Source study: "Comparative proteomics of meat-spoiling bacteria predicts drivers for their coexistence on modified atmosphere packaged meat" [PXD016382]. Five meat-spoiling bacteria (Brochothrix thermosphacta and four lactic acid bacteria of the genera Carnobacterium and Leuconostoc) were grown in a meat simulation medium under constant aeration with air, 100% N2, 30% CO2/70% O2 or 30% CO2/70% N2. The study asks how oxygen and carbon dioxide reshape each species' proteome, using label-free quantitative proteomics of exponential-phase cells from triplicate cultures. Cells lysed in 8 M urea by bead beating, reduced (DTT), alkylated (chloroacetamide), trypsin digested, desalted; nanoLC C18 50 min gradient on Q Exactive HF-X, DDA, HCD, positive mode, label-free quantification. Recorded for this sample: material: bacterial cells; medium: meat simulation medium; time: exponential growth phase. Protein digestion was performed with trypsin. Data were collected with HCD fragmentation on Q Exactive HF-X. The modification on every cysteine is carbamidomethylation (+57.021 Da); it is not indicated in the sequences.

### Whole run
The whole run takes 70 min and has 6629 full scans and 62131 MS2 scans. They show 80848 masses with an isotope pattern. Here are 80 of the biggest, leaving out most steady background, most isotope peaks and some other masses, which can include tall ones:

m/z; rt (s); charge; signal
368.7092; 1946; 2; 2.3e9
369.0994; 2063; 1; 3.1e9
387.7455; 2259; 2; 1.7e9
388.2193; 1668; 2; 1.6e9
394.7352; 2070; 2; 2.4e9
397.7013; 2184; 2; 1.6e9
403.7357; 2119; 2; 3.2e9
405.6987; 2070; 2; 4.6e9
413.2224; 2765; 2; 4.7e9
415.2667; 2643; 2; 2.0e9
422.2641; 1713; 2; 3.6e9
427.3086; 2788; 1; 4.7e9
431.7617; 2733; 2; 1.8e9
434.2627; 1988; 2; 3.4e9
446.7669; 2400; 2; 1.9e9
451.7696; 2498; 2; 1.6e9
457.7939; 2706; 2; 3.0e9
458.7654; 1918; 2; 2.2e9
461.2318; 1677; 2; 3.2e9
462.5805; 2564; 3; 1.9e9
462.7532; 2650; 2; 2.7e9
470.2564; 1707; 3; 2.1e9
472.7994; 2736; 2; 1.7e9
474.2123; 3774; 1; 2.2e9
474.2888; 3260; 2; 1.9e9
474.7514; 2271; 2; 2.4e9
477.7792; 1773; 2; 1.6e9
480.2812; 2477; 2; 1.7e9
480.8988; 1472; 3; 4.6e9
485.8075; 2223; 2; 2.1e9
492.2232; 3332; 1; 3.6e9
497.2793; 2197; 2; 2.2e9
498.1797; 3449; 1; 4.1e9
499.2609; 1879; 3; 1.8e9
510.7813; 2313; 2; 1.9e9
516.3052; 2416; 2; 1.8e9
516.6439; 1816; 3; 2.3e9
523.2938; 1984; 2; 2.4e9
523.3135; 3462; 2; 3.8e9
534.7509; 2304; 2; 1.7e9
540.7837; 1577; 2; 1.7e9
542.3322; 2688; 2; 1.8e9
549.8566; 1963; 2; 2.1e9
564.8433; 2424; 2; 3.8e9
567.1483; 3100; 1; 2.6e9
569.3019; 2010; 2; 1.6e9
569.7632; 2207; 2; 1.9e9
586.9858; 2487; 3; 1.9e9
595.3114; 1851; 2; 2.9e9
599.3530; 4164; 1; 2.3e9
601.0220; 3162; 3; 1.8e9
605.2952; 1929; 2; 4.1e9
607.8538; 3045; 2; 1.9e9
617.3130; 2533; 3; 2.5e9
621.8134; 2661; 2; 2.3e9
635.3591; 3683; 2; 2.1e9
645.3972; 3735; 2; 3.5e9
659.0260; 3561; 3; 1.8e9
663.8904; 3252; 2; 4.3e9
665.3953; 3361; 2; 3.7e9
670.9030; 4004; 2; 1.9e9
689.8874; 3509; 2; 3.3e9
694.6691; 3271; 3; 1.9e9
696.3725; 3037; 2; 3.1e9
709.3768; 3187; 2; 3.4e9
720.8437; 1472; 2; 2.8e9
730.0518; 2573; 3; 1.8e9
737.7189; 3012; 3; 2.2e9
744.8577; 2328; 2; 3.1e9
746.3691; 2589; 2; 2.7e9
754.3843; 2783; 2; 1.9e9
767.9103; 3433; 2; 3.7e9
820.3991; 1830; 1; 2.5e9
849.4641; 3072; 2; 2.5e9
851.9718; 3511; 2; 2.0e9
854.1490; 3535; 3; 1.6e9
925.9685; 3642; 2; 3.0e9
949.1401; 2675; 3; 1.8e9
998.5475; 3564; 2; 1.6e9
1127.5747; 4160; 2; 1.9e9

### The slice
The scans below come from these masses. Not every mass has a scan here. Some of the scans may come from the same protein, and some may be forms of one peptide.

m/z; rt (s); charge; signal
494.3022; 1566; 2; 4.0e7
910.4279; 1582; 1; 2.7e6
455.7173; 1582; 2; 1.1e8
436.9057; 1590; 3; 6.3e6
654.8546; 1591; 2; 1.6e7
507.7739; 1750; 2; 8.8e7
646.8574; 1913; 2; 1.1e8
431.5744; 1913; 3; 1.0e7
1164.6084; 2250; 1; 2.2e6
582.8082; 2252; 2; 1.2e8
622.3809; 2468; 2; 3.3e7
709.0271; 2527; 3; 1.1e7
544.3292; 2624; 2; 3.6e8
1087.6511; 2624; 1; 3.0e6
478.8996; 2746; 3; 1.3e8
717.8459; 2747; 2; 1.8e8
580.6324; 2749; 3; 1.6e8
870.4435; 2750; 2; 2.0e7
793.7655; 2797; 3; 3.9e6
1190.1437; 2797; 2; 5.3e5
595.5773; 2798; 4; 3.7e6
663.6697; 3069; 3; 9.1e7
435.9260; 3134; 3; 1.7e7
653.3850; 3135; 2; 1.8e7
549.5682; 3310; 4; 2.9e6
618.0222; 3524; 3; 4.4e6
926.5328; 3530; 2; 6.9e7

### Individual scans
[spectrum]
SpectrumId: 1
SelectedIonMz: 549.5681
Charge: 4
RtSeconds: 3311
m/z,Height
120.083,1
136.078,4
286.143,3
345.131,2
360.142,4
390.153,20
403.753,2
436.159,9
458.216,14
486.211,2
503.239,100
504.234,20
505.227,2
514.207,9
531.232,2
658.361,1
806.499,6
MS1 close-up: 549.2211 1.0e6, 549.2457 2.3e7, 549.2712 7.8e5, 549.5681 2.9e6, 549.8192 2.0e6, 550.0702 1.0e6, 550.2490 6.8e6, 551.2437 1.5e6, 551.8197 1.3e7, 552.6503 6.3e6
Assigned peaks: 806.499 = y8, 403.753 = y8²⁺, 658.361 = b6, 136.078 = imm. Y
Proposed peptides:
1. TNKSNIYAIGDIVPGLALAHK	low, 60%
2. something unlisted	low, 40%

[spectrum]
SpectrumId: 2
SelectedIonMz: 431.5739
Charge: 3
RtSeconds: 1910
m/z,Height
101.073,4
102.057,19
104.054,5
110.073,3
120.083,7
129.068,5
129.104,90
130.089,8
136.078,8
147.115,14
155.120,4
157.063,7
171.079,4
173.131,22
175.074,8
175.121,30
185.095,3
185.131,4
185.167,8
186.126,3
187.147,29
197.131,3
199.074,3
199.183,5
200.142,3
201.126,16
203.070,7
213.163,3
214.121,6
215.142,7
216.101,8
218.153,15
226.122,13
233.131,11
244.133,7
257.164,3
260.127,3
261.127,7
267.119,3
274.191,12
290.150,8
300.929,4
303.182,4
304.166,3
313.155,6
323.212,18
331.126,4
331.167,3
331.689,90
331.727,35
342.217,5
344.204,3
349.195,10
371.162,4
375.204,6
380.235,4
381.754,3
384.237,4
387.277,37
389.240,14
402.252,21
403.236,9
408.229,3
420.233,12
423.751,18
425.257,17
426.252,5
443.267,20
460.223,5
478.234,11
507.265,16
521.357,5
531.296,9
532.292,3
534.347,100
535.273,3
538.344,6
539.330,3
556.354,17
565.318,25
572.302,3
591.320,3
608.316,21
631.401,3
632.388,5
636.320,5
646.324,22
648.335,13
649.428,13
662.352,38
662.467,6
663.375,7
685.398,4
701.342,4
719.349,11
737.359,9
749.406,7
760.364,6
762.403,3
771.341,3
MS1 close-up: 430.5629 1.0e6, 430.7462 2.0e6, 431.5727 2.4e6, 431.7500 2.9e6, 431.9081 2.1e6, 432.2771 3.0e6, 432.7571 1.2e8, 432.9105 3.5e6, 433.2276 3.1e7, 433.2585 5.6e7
Assigned peaks: 147.115 = y1 +K, 218.153 = y2 +A, 349.195 = y3 +M, 420.233 = y4 +A, 507.265 = y5 +S, 608.316 = y6 +T, 737.359 = y7 +E, 342.217 = b3 +KNV, 443.267 = b4 +T, 556.354 = b5 +I, 685.398 = b6 +E, 129.104 = y1-H2O, 130.089 = y1-NH3, 200.142 = y2-H2O, 201.126 = y2-NH3, 719.349 = y7-H2O, 226.122 = b2-NH3, 425.257 = b4-H2O, 538.344 = b5-H2O, 539.330 = b5-NH3, 102.057 = imm. E, 104.054 = imm. M
Proposed peptides:
1. KNVTIETSAMAK	very high, 99%

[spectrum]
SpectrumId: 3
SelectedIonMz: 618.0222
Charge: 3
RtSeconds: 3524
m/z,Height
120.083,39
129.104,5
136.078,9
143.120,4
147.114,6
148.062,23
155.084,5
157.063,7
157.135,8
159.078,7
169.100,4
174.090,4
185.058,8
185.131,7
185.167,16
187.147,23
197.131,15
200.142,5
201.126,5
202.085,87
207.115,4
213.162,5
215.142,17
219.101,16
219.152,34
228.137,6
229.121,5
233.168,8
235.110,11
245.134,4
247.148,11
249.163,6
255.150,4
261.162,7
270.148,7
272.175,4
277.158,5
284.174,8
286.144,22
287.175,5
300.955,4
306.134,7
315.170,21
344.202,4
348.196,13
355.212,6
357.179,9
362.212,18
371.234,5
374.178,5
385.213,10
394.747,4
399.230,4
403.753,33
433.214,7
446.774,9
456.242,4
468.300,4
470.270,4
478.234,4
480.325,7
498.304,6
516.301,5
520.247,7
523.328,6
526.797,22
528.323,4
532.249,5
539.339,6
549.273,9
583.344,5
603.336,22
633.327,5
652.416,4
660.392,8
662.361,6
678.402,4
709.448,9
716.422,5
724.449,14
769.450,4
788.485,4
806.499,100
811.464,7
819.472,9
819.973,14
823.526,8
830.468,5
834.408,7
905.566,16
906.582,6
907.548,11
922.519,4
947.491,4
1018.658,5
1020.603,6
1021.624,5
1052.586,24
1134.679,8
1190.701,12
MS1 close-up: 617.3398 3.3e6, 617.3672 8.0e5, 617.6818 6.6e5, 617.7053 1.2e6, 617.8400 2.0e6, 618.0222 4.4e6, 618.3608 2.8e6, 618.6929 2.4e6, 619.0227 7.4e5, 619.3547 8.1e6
Assigned peaks: 147.114 = y1 +K, 284.174 = y2 +H, 355.212 = y3 +A, 468.300 = y4 +L, 539.339 = y5 +A, 652.416 = y6 +L, 709.448 = y7 +G, 806.499 = y8 +P, 403.753 = y8²⁺, 905.566 = y9 +V, 1018.658 = y10 +I, 1190.701 = y12 +GD, 769.450 = y15²⁺ +YAI, 202.085 = b2 +SN, 315.170 = b3 +I, 478.234 = b4 +Y, 549.273 = b5 +A, 662.361 = b6 +I, 834.408 = b8 +GD, 947.491 = b9 +I, 129.104 = y1-H2O, 185.058 = b2-NH3, 532.249 = b5-NH3, 174.090 = a2, 287.175 = a3, 286.144 = internal-IGD, 348.196 = internal-IYA, 357.179 = internal-AIGD, 385.213 = internal-GDIV, 399.230 = internal-IGDI, 523.328 = internal-PGLALA, 136.078 = imm. Y
Proposed peptides:
1. SNIYAIGDIVPGLALAHK	very high, 99%
Probable second peptide in the scan: VIGVRPDGLLNISLMPR, charge 3, m/z 617.37; its peaks: 213.162 = b2, 272.175 = y2, 516.301 = y4, 603.336 = y5, 716.422 = y6, 830.468 = y7, 907.548 = b9, 1134.679 = b11

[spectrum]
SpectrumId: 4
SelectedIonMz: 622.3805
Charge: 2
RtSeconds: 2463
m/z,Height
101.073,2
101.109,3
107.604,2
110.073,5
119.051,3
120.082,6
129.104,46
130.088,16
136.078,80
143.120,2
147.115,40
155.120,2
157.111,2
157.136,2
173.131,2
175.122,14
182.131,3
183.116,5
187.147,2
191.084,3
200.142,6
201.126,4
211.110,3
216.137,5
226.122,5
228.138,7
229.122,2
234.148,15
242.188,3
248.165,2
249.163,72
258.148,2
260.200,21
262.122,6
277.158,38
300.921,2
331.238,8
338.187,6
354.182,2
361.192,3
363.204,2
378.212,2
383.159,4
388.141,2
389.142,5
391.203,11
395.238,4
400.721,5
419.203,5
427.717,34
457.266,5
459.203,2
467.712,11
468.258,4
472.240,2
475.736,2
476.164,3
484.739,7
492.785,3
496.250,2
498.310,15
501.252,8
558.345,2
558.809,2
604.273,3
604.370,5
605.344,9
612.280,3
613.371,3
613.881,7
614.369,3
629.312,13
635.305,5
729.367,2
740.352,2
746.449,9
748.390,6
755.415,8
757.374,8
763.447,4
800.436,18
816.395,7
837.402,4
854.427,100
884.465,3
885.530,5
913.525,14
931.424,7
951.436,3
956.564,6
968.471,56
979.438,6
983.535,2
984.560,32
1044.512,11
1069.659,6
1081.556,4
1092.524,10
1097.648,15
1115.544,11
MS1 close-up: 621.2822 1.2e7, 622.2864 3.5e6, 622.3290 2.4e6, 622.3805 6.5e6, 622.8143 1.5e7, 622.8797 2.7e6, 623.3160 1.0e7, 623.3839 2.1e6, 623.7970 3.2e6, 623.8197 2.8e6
Assigned peaks: 147.115 = y1 +K, 260.200 = y2 +L, 331.238 = y3 +A, 746.449 = y8, 498.310 = b4, 800.436 = b8, 400.721 = b8²⁺, 913.525 = b9 +L, 457.266 = b9²⁺, 984.560 = b10 +A, 492.785 = b10²⁺, 1097.648 = b11 +L, 129.104 = y1-H2O, 130.088 = y1-NH3, 242.188 = y2-H2O, 956.564 = y10-H2O, 363.204 = b7-H2O²⁺, 885.530 = a9, 613.371 = prec-H2O²⁺, 228.138 = internal-GGL, 101.109 = imm. K
Proposed peptides:
1. RIIDSTGGLALK	high, 90%
Probable second peptide in the scan: YLNPQQYYR, charge 2, m/z 622.82; its peaks: 175.122 = y1, 277.158 = b2, 338.187 = y2, 391.203 = b3, 501.252 = y3, 629.312 = y4, 757.374 = y5, 854.427 = y6, 968.471 = y7, 1081.556 = y8

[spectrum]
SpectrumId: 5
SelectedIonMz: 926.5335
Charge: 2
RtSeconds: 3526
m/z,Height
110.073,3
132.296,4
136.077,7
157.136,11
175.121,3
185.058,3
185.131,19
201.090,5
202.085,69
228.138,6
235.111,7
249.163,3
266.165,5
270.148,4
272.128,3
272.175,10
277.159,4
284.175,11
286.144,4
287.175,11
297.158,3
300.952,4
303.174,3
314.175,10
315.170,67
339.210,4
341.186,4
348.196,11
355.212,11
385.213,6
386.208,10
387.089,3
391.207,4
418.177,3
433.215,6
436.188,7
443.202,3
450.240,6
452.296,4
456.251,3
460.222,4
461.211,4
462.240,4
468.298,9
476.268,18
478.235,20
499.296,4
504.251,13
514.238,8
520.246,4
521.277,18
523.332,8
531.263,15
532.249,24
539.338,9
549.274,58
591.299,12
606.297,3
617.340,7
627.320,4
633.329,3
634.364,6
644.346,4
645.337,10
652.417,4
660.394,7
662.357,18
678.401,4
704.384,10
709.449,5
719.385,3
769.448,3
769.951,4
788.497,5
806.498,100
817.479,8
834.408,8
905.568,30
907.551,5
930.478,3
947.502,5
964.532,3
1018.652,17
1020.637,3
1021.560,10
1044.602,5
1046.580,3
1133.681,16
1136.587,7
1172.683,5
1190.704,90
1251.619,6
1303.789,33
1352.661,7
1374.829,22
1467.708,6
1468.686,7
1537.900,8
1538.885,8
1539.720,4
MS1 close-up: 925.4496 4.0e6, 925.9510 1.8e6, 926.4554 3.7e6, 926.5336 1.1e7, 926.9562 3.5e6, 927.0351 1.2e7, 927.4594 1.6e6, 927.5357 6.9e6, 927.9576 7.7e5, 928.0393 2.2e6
The same neutral mass as scan 3, in a different charge state and at about the same time. Recurring here: that scan's y5, y6, y7, y8, y9, y10, y12 and y15²⁺.
Assigned peaks: 284.175 = y2 +HK, 355.212 = y3 +A, 468.298 = y4 +L, 539.338 = y5 +A, 652.417 = y6 +L, 709.449 = y7 +G, 806.498 = y8 +P, 905.568 = y9 +V, 1018.652 = y10 +I, 1133.681 = y11 +D, 1190.704 = y12 +G, 1303.789 = y13 +I, 1374.829 = y14 +A, 1537.900 = y15 +Y, 769.448 = y15²⁺, 202.085 = b2 +SN, 315.170 = b3 +I, 478.235 = b4 +Y, 549.274 = b5 +A, 662.357 = b6 +I, 719.385 = b7 +G, 834.408 = b8 +D, 947.502 = b9 +I, 266.165 = y2-H2O, 1172.683 = y12-H2O, 817.479 = y16-NH3²⁺, 185.058 = b2-NH3, 297.158 = b3-H2O, 460.222 = b4-H2O, 461.211 = b4-NH3, 531.263 = b5-H2O, 532.249 = b5-NH3, 644.346 = b6-H2O, 645.337 = b6-NH3, 287.175 = a3, 450.240 = a4, 521.277 = a5, 634.364 = a6, 157.136 = internal-AI-CO, 185.131 = internal-AI, 228.138 = internal-NI, 235.111 = internal-YA, 249.163 = internal-IY-CO, 277.159 = internal-IY, 286.144 = internal-IGD, 339.210 = internal-PGLA, 348.196 = internal-IYA, 385.213 = internal-GDIV, 452.296 = internal-PGLAL, 462.240 = internal-NIYA, 523.332 = internal-PGLALA, 110.073 = imm. H, 136.077 = imm. Y, 769.951 = y15²⁺ isotope
Proposed peptides:
1. SNIYAIGDIVPGLALAHK	very high, 99%

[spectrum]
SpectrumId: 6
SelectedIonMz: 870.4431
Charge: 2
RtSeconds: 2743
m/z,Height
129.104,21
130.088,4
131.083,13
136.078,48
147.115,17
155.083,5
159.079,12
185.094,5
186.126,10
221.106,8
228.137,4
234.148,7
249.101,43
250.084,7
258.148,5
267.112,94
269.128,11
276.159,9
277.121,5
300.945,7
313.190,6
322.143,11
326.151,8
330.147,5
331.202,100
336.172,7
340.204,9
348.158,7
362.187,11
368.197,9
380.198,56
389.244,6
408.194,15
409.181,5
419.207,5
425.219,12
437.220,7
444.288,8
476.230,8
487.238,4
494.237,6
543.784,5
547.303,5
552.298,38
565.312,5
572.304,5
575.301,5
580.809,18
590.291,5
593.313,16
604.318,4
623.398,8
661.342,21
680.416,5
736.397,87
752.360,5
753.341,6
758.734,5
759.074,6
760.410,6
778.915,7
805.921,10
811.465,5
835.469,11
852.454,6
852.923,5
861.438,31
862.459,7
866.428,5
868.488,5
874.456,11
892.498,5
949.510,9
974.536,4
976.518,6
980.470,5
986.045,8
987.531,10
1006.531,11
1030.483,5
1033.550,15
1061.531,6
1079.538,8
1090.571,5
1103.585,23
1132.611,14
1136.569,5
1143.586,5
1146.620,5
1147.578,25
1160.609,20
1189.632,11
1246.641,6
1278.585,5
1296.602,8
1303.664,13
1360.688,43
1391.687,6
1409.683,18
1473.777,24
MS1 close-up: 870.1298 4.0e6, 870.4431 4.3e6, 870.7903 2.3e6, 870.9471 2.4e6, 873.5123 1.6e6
Assigned peaks: 147.115 = y1 +K, 234.148 = y2 +S, 331.202 = y3 +P, 444.288 = y4 +I, 604.318 = y5 +C, 661.342 = y6 +G, 760.410 = y7 +V, 874.456 = y8 +N, 987.531 = y9 +L, 1147.578 = y10 +C, 1246.641 = y11 +V, 1303.664 = y12 +G, 1360.688 = y13 +G, 1473.777 = y14 +I, 805.921 = y15²⁺ +H, 267.112 = b2 +EH, 380.198 = b3 +I, 437.220 = b4 +G, 494.237 = b5 +G, 593.313 = b6 +V, 753.341 = b7 +C, 866.428 = b8 +L, 980.470 = b9 +N, 1079.538 = b10 +V, 1136.569 = b11 +G, 1296.602 = b12 +C, 1409.683 = b13 +I, 129.104 = y1-H2O, 130.088 = y1-NH3, 313.190 = y3-H2O, 249.101 = b2-H2O, 362.187 = b3-H2O, 419.207 = b4-H2O, 476.230 = b5-H2O, 575.301 = b6-H2O, 1061.531 = b10-H2O, 1278.585 = b12-H2O, 1391.687 = b13-H2O, 565.312 = a6, 861.438 = prec-H2O²⁺, 185.094 = internal-PS, 228.137 = internal-LN, 487.238 = internal-VCLN
Proposed peptides:
1. EHIGGVCLNVGCIPSK	very high, 99%

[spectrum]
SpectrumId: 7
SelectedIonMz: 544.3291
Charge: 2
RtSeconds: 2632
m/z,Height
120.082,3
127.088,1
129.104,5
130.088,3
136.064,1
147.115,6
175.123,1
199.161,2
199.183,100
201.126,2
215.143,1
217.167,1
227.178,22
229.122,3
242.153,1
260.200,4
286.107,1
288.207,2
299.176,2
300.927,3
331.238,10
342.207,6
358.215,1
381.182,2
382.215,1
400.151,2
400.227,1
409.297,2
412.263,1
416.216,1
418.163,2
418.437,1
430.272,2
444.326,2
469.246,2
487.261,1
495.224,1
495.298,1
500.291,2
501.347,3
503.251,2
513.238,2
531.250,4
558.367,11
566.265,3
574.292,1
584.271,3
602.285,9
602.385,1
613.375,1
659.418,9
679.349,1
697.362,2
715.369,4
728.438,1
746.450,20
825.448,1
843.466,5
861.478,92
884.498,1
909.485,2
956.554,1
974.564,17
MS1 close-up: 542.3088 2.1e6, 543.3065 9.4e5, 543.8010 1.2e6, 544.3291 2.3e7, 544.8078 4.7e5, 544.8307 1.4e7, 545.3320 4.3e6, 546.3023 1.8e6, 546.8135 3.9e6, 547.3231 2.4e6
Relative to scan 4, the neutral mass is about 156.10 Da lighter. Recurring here: that scan's y1, y2, y3 and y8. Shifted by that mass: scan 4's b4 to 342.207 (b3 here).
Assigned peaks: 147.115 = y1 +K, 260.200 = y2 +L, 331.238 = y3 +A, 444.326 = y4 +L, 501.347 = y5 +G, 558.367 = y6 +G, 659.418 = y7 +T, 746.450 = y8 +S, 861.478 = y9 +D, 974.564 = y10 +I, 227.178 = b2 +II, 342.207 = b3 +D, 129.104 = y1-H2O, 130.088 = y1-NH3, 728.438 = y8-H2O, 843.466 = y9-H2O, 956.554 = y10-H2O, 199.183 = a2, 201.126 = internal-ID-CO, 229.122 = internal-ID, 242.153 = internal-GLA, 299.176 = internal-GGLA
Proposed peptides:
1. IIDSTGGLALK	very high, 99%

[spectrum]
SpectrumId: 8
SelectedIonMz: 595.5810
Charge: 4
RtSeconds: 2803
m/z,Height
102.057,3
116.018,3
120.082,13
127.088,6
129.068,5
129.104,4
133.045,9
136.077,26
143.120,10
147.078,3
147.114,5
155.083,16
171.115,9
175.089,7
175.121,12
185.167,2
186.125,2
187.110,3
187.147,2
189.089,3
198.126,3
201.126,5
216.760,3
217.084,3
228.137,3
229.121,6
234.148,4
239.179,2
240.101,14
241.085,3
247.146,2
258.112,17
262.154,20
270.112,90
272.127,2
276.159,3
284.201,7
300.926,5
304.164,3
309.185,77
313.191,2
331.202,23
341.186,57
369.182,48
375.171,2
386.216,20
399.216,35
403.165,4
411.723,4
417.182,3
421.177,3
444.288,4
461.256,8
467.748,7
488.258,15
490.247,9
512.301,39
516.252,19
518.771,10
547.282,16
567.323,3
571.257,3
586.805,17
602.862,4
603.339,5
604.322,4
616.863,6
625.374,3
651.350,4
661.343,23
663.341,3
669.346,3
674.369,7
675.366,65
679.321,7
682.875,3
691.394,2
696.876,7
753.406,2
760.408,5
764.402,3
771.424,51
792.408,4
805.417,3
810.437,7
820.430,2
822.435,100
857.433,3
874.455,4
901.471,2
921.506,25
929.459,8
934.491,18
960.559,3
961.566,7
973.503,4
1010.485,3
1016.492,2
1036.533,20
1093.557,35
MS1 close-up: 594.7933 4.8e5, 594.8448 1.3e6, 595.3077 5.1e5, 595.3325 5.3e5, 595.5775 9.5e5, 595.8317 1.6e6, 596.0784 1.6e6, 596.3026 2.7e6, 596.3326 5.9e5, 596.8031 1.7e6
Compared with scan 6, the neutral mass is about 639.42 Da heavier. The peaks in common include that scan's y1, y2, y3, y4, y5, y6, y7 and y8.
Assigned peaks: 147.114 = y1 +K, 234.148 = y2 +S, 331.202 = y3 +P, 444.288 = y4 +I, 604.322 = y5 +C, 661.343 = y6 +G, 760.408 = y7 +V, 874.455 = y8 +N, 934.491 = y17²⁺, 171.115 = b2 +VA, 284.201 = b3 +I, 567.323 = b11²⁺, 616.863 = b12²⁺ +V, 696.876 = b13²⁺ +C, 810.437 = b15²⁺ +LN, 129.104 = y1-H2O, 313.191 = y3-H2O, 857.433 = y8-NH3, 143.120 = a2, 102.057 = imm. E, 133.045 = imm. C(cam)
Proposed peptides:
1. VAIVEKEHIGGVCLNVGCIPSK	high, 90%

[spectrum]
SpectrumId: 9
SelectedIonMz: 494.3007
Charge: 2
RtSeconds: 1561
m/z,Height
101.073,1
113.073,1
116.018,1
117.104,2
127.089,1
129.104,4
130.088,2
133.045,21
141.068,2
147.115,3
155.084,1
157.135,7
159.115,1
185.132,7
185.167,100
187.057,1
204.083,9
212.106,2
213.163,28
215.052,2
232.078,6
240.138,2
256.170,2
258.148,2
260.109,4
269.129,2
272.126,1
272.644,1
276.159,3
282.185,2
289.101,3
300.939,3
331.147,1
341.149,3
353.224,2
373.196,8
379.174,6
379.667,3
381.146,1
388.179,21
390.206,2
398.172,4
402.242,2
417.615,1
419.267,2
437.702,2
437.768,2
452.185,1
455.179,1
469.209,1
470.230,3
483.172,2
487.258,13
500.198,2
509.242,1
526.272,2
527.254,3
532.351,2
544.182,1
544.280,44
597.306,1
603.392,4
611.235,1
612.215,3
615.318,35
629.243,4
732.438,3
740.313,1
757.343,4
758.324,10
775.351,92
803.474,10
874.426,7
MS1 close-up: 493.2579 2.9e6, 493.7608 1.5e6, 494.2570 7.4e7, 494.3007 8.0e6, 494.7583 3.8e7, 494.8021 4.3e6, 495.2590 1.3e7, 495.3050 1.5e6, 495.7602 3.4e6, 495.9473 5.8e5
Assigned peaks: 147.115 = y1 +K, 419.267 = y4 +SGK, 532.351 = y5 +I, 603.392 = y6 +A, 732.438 = y7 +E, 803.474 = y8 +A, 402.242 = y8²⁺, 185.132 = b2 +IA, 256.170 = b3 +A, 129.104 = y1-H2O, 130.088 = y1-NH3, 157.135 = a2
Proposed peptides:
1. IAAEAISGKK	high, 90%
Probable second peptide in the scan: LVCAGPNEK, charge 2, m/z 494.26; its peaks: 213.163 = b2, 276.159 = y2, 373.196 = b3, 390.206 = y3, 487.258 = y4, 544.280 = y5, 615.318 = y6, 775.351 = y7, 874.426 = y8

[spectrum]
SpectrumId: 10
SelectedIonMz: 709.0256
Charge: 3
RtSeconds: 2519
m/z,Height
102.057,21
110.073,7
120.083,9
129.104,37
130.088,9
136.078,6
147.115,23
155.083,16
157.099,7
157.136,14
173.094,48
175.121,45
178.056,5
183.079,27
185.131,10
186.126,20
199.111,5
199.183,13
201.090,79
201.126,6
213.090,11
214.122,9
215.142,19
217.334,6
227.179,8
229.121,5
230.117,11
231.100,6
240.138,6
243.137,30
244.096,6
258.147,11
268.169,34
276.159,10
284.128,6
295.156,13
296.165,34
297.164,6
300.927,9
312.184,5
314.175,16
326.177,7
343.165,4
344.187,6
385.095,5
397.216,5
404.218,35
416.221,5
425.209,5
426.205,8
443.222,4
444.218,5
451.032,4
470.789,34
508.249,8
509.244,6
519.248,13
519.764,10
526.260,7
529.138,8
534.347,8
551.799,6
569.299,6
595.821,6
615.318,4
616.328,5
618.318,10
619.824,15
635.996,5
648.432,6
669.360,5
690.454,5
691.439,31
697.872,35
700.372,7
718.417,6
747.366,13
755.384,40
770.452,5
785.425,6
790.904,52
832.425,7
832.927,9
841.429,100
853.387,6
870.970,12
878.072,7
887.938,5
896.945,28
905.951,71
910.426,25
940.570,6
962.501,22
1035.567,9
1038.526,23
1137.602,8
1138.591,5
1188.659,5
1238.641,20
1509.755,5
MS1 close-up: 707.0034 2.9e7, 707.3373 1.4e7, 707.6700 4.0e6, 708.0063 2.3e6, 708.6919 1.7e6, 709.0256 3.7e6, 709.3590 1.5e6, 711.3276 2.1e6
Assigned peaks: 147.115 = y1 +K, 276.159 = y2 +E, 404.218 = y4 +GA, 519.248 = y5 +D, 618.318 = y6 +V, 747.366 = y7 +E, 910.426 = y8 +Y, 1038.526 = y9 +K, 519.764 = y9²⁺, 1137.602 = y10 +V, 569.299 = y10²⁺, 1238.641 = y11 +T, 619.824 = y11²⁺, 669.360 = y12²⁺ +V, 697.872 = y13²⁺ +G, 1509.755 = y14 +D, 755.384 = y14²⁺, 790.904 = y15²⁺ +A, 841.429 = y16²⁺ +T, 905.951 = y17²⁺ +E, 962.501 = y18²⁺ +I, 201.090 = b2 +EA, 314.175 = b3 +I, 443.222 = b4 +E, 129.104 = y1-H2O, 130.088 = y1-NH3, 258.147 = y2-H2O, 832.425 = y16-H2O²⁺, 896.945 = y17-H2O²⁺, 183.079 = b2-H2O, 296.165 = b3-H2O, 425.209 = b4-H2O, 526.260 = b5-H2O, 102.057 = a1, 173.094 = a2, 157.099 = internal-GV, 157.136 = internal-AI-CO, 185.131 = internal-AI, 201.126 = internal-VT, 213.090 = internal-ET-H2O, 215.142 = internal-IE-CO, 229.121 = internal-EV, 231.100 = internal-ET, 243.137 = internal-IE, 244.096 = internal-ADG, 326.177 = internal-IET-H2O, 343.165 = internal-ADGV, 344.187 = internal-IET, 136.078 = imm. Y, 832.927 = y16-H2O²⁺ isotope
Proposed peptides:
1. EAIETADGVTVKYEVDGAEK as its M+1 isotope	very high, 99%

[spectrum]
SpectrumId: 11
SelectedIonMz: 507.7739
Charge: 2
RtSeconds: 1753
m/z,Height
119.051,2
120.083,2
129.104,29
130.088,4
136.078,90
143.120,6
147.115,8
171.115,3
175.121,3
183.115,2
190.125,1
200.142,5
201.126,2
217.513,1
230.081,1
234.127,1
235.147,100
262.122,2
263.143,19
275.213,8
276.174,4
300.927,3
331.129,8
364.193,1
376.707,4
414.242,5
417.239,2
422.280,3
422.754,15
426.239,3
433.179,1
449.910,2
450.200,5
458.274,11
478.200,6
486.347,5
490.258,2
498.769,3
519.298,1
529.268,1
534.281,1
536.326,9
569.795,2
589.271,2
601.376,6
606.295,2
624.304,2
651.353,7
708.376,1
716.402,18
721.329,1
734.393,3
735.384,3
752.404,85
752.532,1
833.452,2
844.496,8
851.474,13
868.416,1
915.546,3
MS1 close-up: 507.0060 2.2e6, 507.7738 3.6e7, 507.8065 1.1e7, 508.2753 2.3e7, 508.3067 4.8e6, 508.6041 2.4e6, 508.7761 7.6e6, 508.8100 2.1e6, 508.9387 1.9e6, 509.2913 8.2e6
Assigned peaks: 147.115 = y1 +K, 275.213 = y2 +K, 422.280 = y3 +F, 536.326 = y4 +N, 651.353 = y5 +D, 752.404 = y6 +T, 376.707 = y6²⁺, 851.474 = y7 +V, 426.239 = y7²⁺, 263.143 = b2 +YV, 364.193 = b3 +T, 868.416 = b7, 129.104 = y1-H2O, 130.088 = y1-NH3, 519.298 = y4-NH3, 734.393 = y6-H2O, 735.384 = y6-NH3, 833.452 = y7-H2O, 417.239 = y7-H2O²⁺, 235.147 = a2, 498.769 = prec-H2O²⁺, 183.115 = internal-VT-H2O, 201.126 = internal-VT, 230.081 = internal-DN, 234.127 = internal-NF-CO, 262.122 = internal-NF, 276.174 = internal-FK, 331.129 = internal-TDN, 478.200 = internal-TDNF, 120.083 = imm. F, 136.078 = imm. Y
Proposed peptides:
1. YVTDNFKK	very high, 99%

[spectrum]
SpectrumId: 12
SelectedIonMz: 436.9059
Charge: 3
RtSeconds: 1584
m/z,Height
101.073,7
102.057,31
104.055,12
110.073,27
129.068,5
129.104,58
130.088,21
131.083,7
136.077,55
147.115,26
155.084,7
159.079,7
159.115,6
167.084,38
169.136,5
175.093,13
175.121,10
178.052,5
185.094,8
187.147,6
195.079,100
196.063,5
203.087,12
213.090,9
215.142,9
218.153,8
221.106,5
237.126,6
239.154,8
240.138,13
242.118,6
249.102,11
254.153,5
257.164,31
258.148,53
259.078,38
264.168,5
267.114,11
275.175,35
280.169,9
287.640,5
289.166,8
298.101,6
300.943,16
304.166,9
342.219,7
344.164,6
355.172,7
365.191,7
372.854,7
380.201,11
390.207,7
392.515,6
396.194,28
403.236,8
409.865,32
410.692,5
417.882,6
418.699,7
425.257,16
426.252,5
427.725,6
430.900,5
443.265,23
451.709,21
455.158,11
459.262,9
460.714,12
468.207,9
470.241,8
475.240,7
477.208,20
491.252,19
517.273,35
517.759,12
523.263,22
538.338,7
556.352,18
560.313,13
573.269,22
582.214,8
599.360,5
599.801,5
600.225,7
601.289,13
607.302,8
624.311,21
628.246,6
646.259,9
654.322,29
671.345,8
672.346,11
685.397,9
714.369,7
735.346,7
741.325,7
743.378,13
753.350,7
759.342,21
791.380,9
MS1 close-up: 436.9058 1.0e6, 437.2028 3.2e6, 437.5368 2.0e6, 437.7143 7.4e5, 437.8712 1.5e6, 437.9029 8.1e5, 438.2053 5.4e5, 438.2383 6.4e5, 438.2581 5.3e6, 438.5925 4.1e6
Relative to scan 2, this peptide measures about 16.00 Da heavier. Shared peaks include that scan's b3, b4, b5, b6, y1 and y2. Moved by the same mass: that scan's y3 to 365.191, y5 to 523.263, y6 to 624.311, y7 to 753.350.
Assigned peaks: 147.115 = y1 +K, 218.153 = y2 +A, 365.191 = y3 +M[+15.9949], 523.263 = y5 +SA, 624.311 = y6 +T, 753.350 = y7 +E, 342.219 = b3 +KNV, 443.265 = b4 +T, 556.352 = b5 +I, 685.397 = b6 +E, 129.104 = y1-H2O, 130.088 = y1-NH3, 459.262 = y5-CH4SO, 560.313 = y6-CH4SO, 735.346 = y7-H2O, 475.240 = y9-H2O²⁺, 425.257 = b4-H2O, 538.338 = b5-H2O, 430.900 = prec-H2O³⁺, 102.057 = imm. E, 104.055 = imm. M
Proposed peptides:
1. KNVTIETSAM[+15.9949]AK	very high, 99%

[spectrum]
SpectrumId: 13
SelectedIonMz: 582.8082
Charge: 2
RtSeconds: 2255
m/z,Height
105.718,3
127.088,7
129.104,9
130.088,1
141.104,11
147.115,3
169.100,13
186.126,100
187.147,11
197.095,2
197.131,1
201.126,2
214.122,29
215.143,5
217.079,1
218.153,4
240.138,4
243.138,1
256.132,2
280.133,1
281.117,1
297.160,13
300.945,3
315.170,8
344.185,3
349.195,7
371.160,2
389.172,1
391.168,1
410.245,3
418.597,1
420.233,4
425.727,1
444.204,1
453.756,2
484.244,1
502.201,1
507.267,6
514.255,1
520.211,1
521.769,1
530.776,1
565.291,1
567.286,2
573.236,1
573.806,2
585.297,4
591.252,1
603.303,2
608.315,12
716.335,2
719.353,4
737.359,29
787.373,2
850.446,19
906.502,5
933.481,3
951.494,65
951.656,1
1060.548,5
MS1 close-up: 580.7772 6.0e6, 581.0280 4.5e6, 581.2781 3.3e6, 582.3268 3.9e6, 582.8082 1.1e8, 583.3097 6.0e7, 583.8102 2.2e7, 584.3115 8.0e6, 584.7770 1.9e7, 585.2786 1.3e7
Against scan 2, the neutral mass is about 128.10 Da lighter. The peaks in common include that scan's y1, y2, y3, y4, y5, y6 and y7. Moved by the same mass: that scan's b3 to 214.122 (b2 here), b4 to 315.170 (b3 here).
Assigned peaks: 147.115 = y1 +K, 218.153 = y2 +A, 349.195 = y3 +M, 420.233 = y4 +A, 507.267 = y5 +S, 608.315 = y6 +T, 737.359 = y7 +E, 850.446 = y8 +I, 425.727 = y8²⁺, 951.494 = y9 +T, 214.122 = b2 +NV, 315.170 = b3 +T, 129.104 = y1-H2O, 130.088 = y1-NH3, 201.126 = y2-NH3, 719.353 = y7-H2O, 933.481 = y9-H2O, 197.095 = b2-NH3, 297.160 = b3-H2O, 410.245 = b4-H2O, 186.126 = a2, 573.806 = prec-H2O²⁺, 187.147 = internal-TI-CO, 197.131 = internal-TI-H2O, 215.143 = internal-TI, 243.138 = internal-IE, 344.185 = internal-TIE, 389.172 = internal-ETSA, 391.168 = internal-TSAM
Proposed peptides:
1. NVTIETSAMAK	very high, 99%

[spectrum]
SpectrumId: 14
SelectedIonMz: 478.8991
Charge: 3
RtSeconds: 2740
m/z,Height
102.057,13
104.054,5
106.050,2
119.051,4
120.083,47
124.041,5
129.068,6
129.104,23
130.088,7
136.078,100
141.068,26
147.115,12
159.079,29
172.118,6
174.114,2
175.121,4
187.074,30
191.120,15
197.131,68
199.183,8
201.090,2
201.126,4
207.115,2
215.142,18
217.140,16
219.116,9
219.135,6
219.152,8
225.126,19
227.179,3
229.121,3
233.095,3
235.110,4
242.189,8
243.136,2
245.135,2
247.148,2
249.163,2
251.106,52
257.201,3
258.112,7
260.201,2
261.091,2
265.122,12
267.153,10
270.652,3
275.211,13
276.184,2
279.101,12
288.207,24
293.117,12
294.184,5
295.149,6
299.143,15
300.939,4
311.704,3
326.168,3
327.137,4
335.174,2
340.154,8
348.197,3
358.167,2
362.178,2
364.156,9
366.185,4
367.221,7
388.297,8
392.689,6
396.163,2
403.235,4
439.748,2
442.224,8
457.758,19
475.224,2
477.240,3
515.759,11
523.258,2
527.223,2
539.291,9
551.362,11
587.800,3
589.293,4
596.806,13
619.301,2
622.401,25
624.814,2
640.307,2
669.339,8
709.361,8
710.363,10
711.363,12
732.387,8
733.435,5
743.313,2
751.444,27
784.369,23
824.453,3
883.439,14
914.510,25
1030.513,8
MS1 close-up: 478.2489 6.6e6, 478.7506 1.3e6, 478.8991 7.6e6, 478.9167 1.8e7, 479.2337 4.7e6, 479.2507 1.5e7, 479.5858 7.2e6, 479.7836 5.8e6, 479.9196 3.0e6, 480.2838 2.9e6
Assigned peaks: 175.121 = y1 +R, 288.207 = y2 +L, 403.235 = y3 +D, 270.652 = y4²⁺ +H, 669.339 = y5 +E, 335.174 = y5²⁺, 784.369 = y6 +D, 392.689 = y6²⁺, 883.439 = y7 +V, 442.224 = y7²⁺, 1030.513 = y8 +F, 515.759 = y8²⁺, 589.293 = y9²⁺ +F, 624.814 = y10²⁺ +A, 187.074 = b2 +GE, 258.112 = b3 +A, 326.168 = y5-H2O²⁺, 159.079 = a2, 362.178 = internal-FVD, 366.185 = internal-AFF, 102.057 = imm. E, 120.083 = imm. F
Proposed peptides:
1. GEAFFVDEHDLR	very high, 99%
Probable second peptide in the scan: ELDYYEAYLKK, charge 3, m/z 478.92; its peaks: 147.115 = y1, 243.136 = b2, 275.211 = y2, 358.167 = b3, 388.297 = y3, 551.362 = y4, 622.401 = y5, 751.444 = y6, 914.510 = y7

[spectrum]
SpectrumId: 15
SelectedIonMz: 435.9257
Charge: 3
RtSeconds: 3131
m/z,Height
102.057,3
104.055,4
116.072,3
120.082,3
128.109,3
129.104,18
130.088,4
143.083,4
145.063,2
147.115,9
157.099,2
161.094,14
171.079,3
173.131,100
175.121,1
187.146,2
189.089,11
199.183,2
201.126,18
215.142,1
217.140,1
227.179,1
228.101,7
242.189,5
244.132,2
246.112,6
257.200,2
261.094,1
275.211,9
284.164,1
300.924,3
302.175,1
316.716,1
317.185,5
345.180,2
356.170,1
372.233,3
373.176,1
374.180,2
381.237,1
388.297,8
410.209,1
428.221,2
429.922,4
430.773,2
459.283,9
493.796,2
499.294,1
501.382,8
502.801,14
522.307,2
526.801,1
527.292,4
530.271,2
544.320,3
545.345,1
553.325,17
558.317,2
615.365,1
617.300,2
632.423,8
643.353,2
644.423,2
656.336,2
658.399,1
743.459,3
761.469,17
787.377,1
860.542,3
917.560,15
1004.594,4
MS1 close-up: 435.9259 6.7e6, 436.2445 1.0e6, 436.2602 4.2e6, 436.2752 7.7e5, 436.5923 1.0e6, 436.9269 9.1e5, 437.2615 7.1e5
Assigned peaks: 147.115 = y1 +K, 275.211 = y2 +K, 388.297 = y3 +L, 501.382 = y4 +L, 632.423 = y5 +M, 316.716 = y5²⁺, 761.469 = y6 +E, 381.237 = y6²⁺, 860.542 = y7 +V, 430.773 = y7²⁺, 917.560 = y8 +G, 459.283 = y8²⁺, 1004.594 = y9 +S, 502.801 = y9²⁺, 553.325 = y10²⁺ +T, 201.126 = b2 +SL, 302.175 = b3 +T, 129.104 = y1-H2O, 130.088 = y1-NH3, 257.200 = y2-H2O, 743.459 = y6-H2O, 372.233 = y6-H2O²⁺, 493.796 = y9-H2O²⁺, 544.320 = y10-H2O²⁺, 284.164 = b3-H2O, 428.221 = b5-H2O, 527.292 = b6-H2O, 656.336 = b7-H2O, 787.377 = b8-H2O, 173.131 = a2, 429.922 = prec-H2O³⁺, 145.063 = internal-SG, 157.099 = internal-GV, 161.094 = internal-TS-CO, 171.079 = internal-TS-H2O, 187.146 = internal-LT-CO, 189.089 = internal-TS, 199.183 = internal-LL-CO, 215.142 = internal-LT, 227.179 = internal-LL, 228.101 = internal-TSG-H2O, 242.189 = internal-LK, 244.132 = internal-SGV, 246.112 = internal-TSG, 261.094 = internal-EM, 345.180 = internal-TSGV, 356.170 = internal-EML-H2O, 373.176 = internal-SGVE, 374.180 = internal-EML, 102.057 = imm. E, 104.055 = imm. M
Proposed peptides:
1. SLTSGVEMLLKK	very high, 99%

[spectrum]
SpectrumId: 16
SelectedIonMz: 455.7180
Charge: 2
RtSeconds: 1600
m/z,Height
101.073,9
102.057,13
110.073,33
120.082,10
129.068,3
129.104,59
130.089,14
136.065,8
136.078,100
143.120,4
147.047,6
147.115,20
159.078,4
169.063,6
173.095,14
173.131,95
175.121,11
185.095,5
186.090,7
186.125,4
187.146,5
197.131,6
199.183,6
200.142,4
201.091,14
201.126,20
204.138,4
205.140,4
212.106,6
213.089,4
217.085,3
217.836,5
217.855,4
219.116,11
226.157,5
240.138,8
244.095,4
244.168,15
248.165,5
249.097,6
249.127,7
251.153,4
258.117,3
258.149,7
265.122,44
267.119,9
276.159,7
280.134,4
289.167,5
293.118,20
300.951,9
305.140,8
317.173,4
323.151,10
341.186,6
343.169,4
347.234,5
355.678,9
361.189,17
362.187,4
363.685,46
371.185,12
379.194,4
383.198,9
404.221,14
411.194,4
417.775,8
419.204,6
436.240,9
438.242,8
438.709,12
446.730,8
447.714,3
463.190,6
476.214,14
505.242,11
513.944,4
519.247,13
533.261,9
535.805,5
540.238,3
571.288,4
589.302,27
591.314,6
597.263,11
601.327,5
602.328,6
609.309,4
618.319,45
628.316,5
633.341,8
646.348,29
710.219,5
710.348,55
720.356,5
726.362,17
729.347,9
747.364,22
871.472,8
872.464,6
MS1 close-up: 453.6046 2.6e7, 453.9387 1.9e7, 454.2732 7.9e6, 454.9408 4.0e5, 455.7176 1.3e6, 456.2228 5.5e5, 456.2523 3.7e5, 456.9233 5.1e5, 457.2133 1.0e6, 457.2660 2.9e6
Assigned peaks: 147.115 = y1 +K, 276.159 = y2 +E, 404.221 = y4 +GA, 519.247 = y5 +D, 618.319 = y6 +V, 747.364 = y7 +E, 293.118 = b2 +YE, 129.104 = y1-H2O, 130.089 = y1-NH3, 258.149 = y2-H2O, 729.347 = y7-H2O, 265.122 = a2, 244.095 = internal-DGA, 343.169 = internal-VDGA, 102.057 = imm. E, 136.078 = imm. Y
Proposed peptides:
1. YEVDGAEK	very high, 99%

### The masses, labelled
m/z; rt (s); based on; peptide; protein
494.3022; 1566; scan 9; IAAEAISGKK; lpdA
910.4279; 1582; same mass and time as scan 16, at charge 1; YEVDGAEK; lpdA
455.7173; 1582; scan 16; YEVDGAEK; lpdA
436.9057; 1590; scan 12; KNVTIETSAM[+15.9949]AK; lpdA
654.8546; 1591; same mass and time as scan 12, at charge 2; KNVTIETSAM[+15.9949]AK; lpdA
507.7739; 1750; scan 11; YVTDNFKK; lpdA
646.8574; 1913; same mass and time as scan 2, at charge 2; KNVTIETSAMAK; lpdA
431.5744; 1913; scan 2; KNVTIETSAMAK; lpdA
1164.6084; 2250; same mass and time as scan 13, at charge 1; NVTIETSAMAK; lpdA
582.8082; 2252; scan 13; NVTIETSAMAK; lpdA
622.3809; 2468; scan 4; RIIDSTGGLALK; lpdA
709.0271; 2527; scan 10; EAIETADGVTVKYEVDGAEK as its M+1 isotope; lpdA
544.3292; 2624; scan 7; IIDSTGGLALK; lpdA
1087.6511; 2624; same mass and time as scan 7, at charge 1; IIDSTGGLALK; lpdA
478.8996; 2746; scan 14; GEAFFVDEHDLR; lpdA
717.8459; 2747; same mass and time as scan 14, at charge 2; GEAFFVDEHDLR; lpdA
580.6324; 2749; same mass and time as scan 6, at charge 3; EHIGGVCLNVGCIPSK; lpdA
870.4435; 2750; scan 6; EHIGGVCLNVGCIPSK; lpdA
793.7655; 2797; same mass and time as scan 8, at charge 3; VAIVEKEHIGGVCLNVGCIPSK; lpdA
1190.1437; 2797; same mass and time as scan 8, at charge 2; VAIVEKEHIGGVCLNVGCIPSK; lpdA
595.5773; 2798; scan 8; VAIVEKEHIGGVCLNVGCIPSK; lpdA
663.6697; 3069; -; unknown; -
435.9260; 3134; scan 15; SLTSGVEMLLKK; lpdA
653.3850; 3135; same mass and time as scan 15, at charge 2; SLTSGVEMLLKK; lpdA
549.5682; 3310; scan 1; TNKSNIYAIGDIVPGLALAHK (uncertain); lpdA, if the peptide is right
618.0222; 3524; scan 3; SNIYAIGDIVPGLALAHK; lpdA
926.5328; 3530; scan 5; SNIYAIGDIVPGLALAHK; lpdA

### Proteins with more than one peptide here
- Scans 2, 3, 4, 5, 6, 7, 8, 9, 10, 11, 12, 13, 14, 15 and 16: 13 peptides of Dihydrolipoyl dehydrogenase (lpdA, A0AAW9K3A7). These scans cover residues 35-56, 99-110, 118-129, 163-174, 223-262, 308-325 and 332-341 of its 468 residues. Scan 1 may belong here too.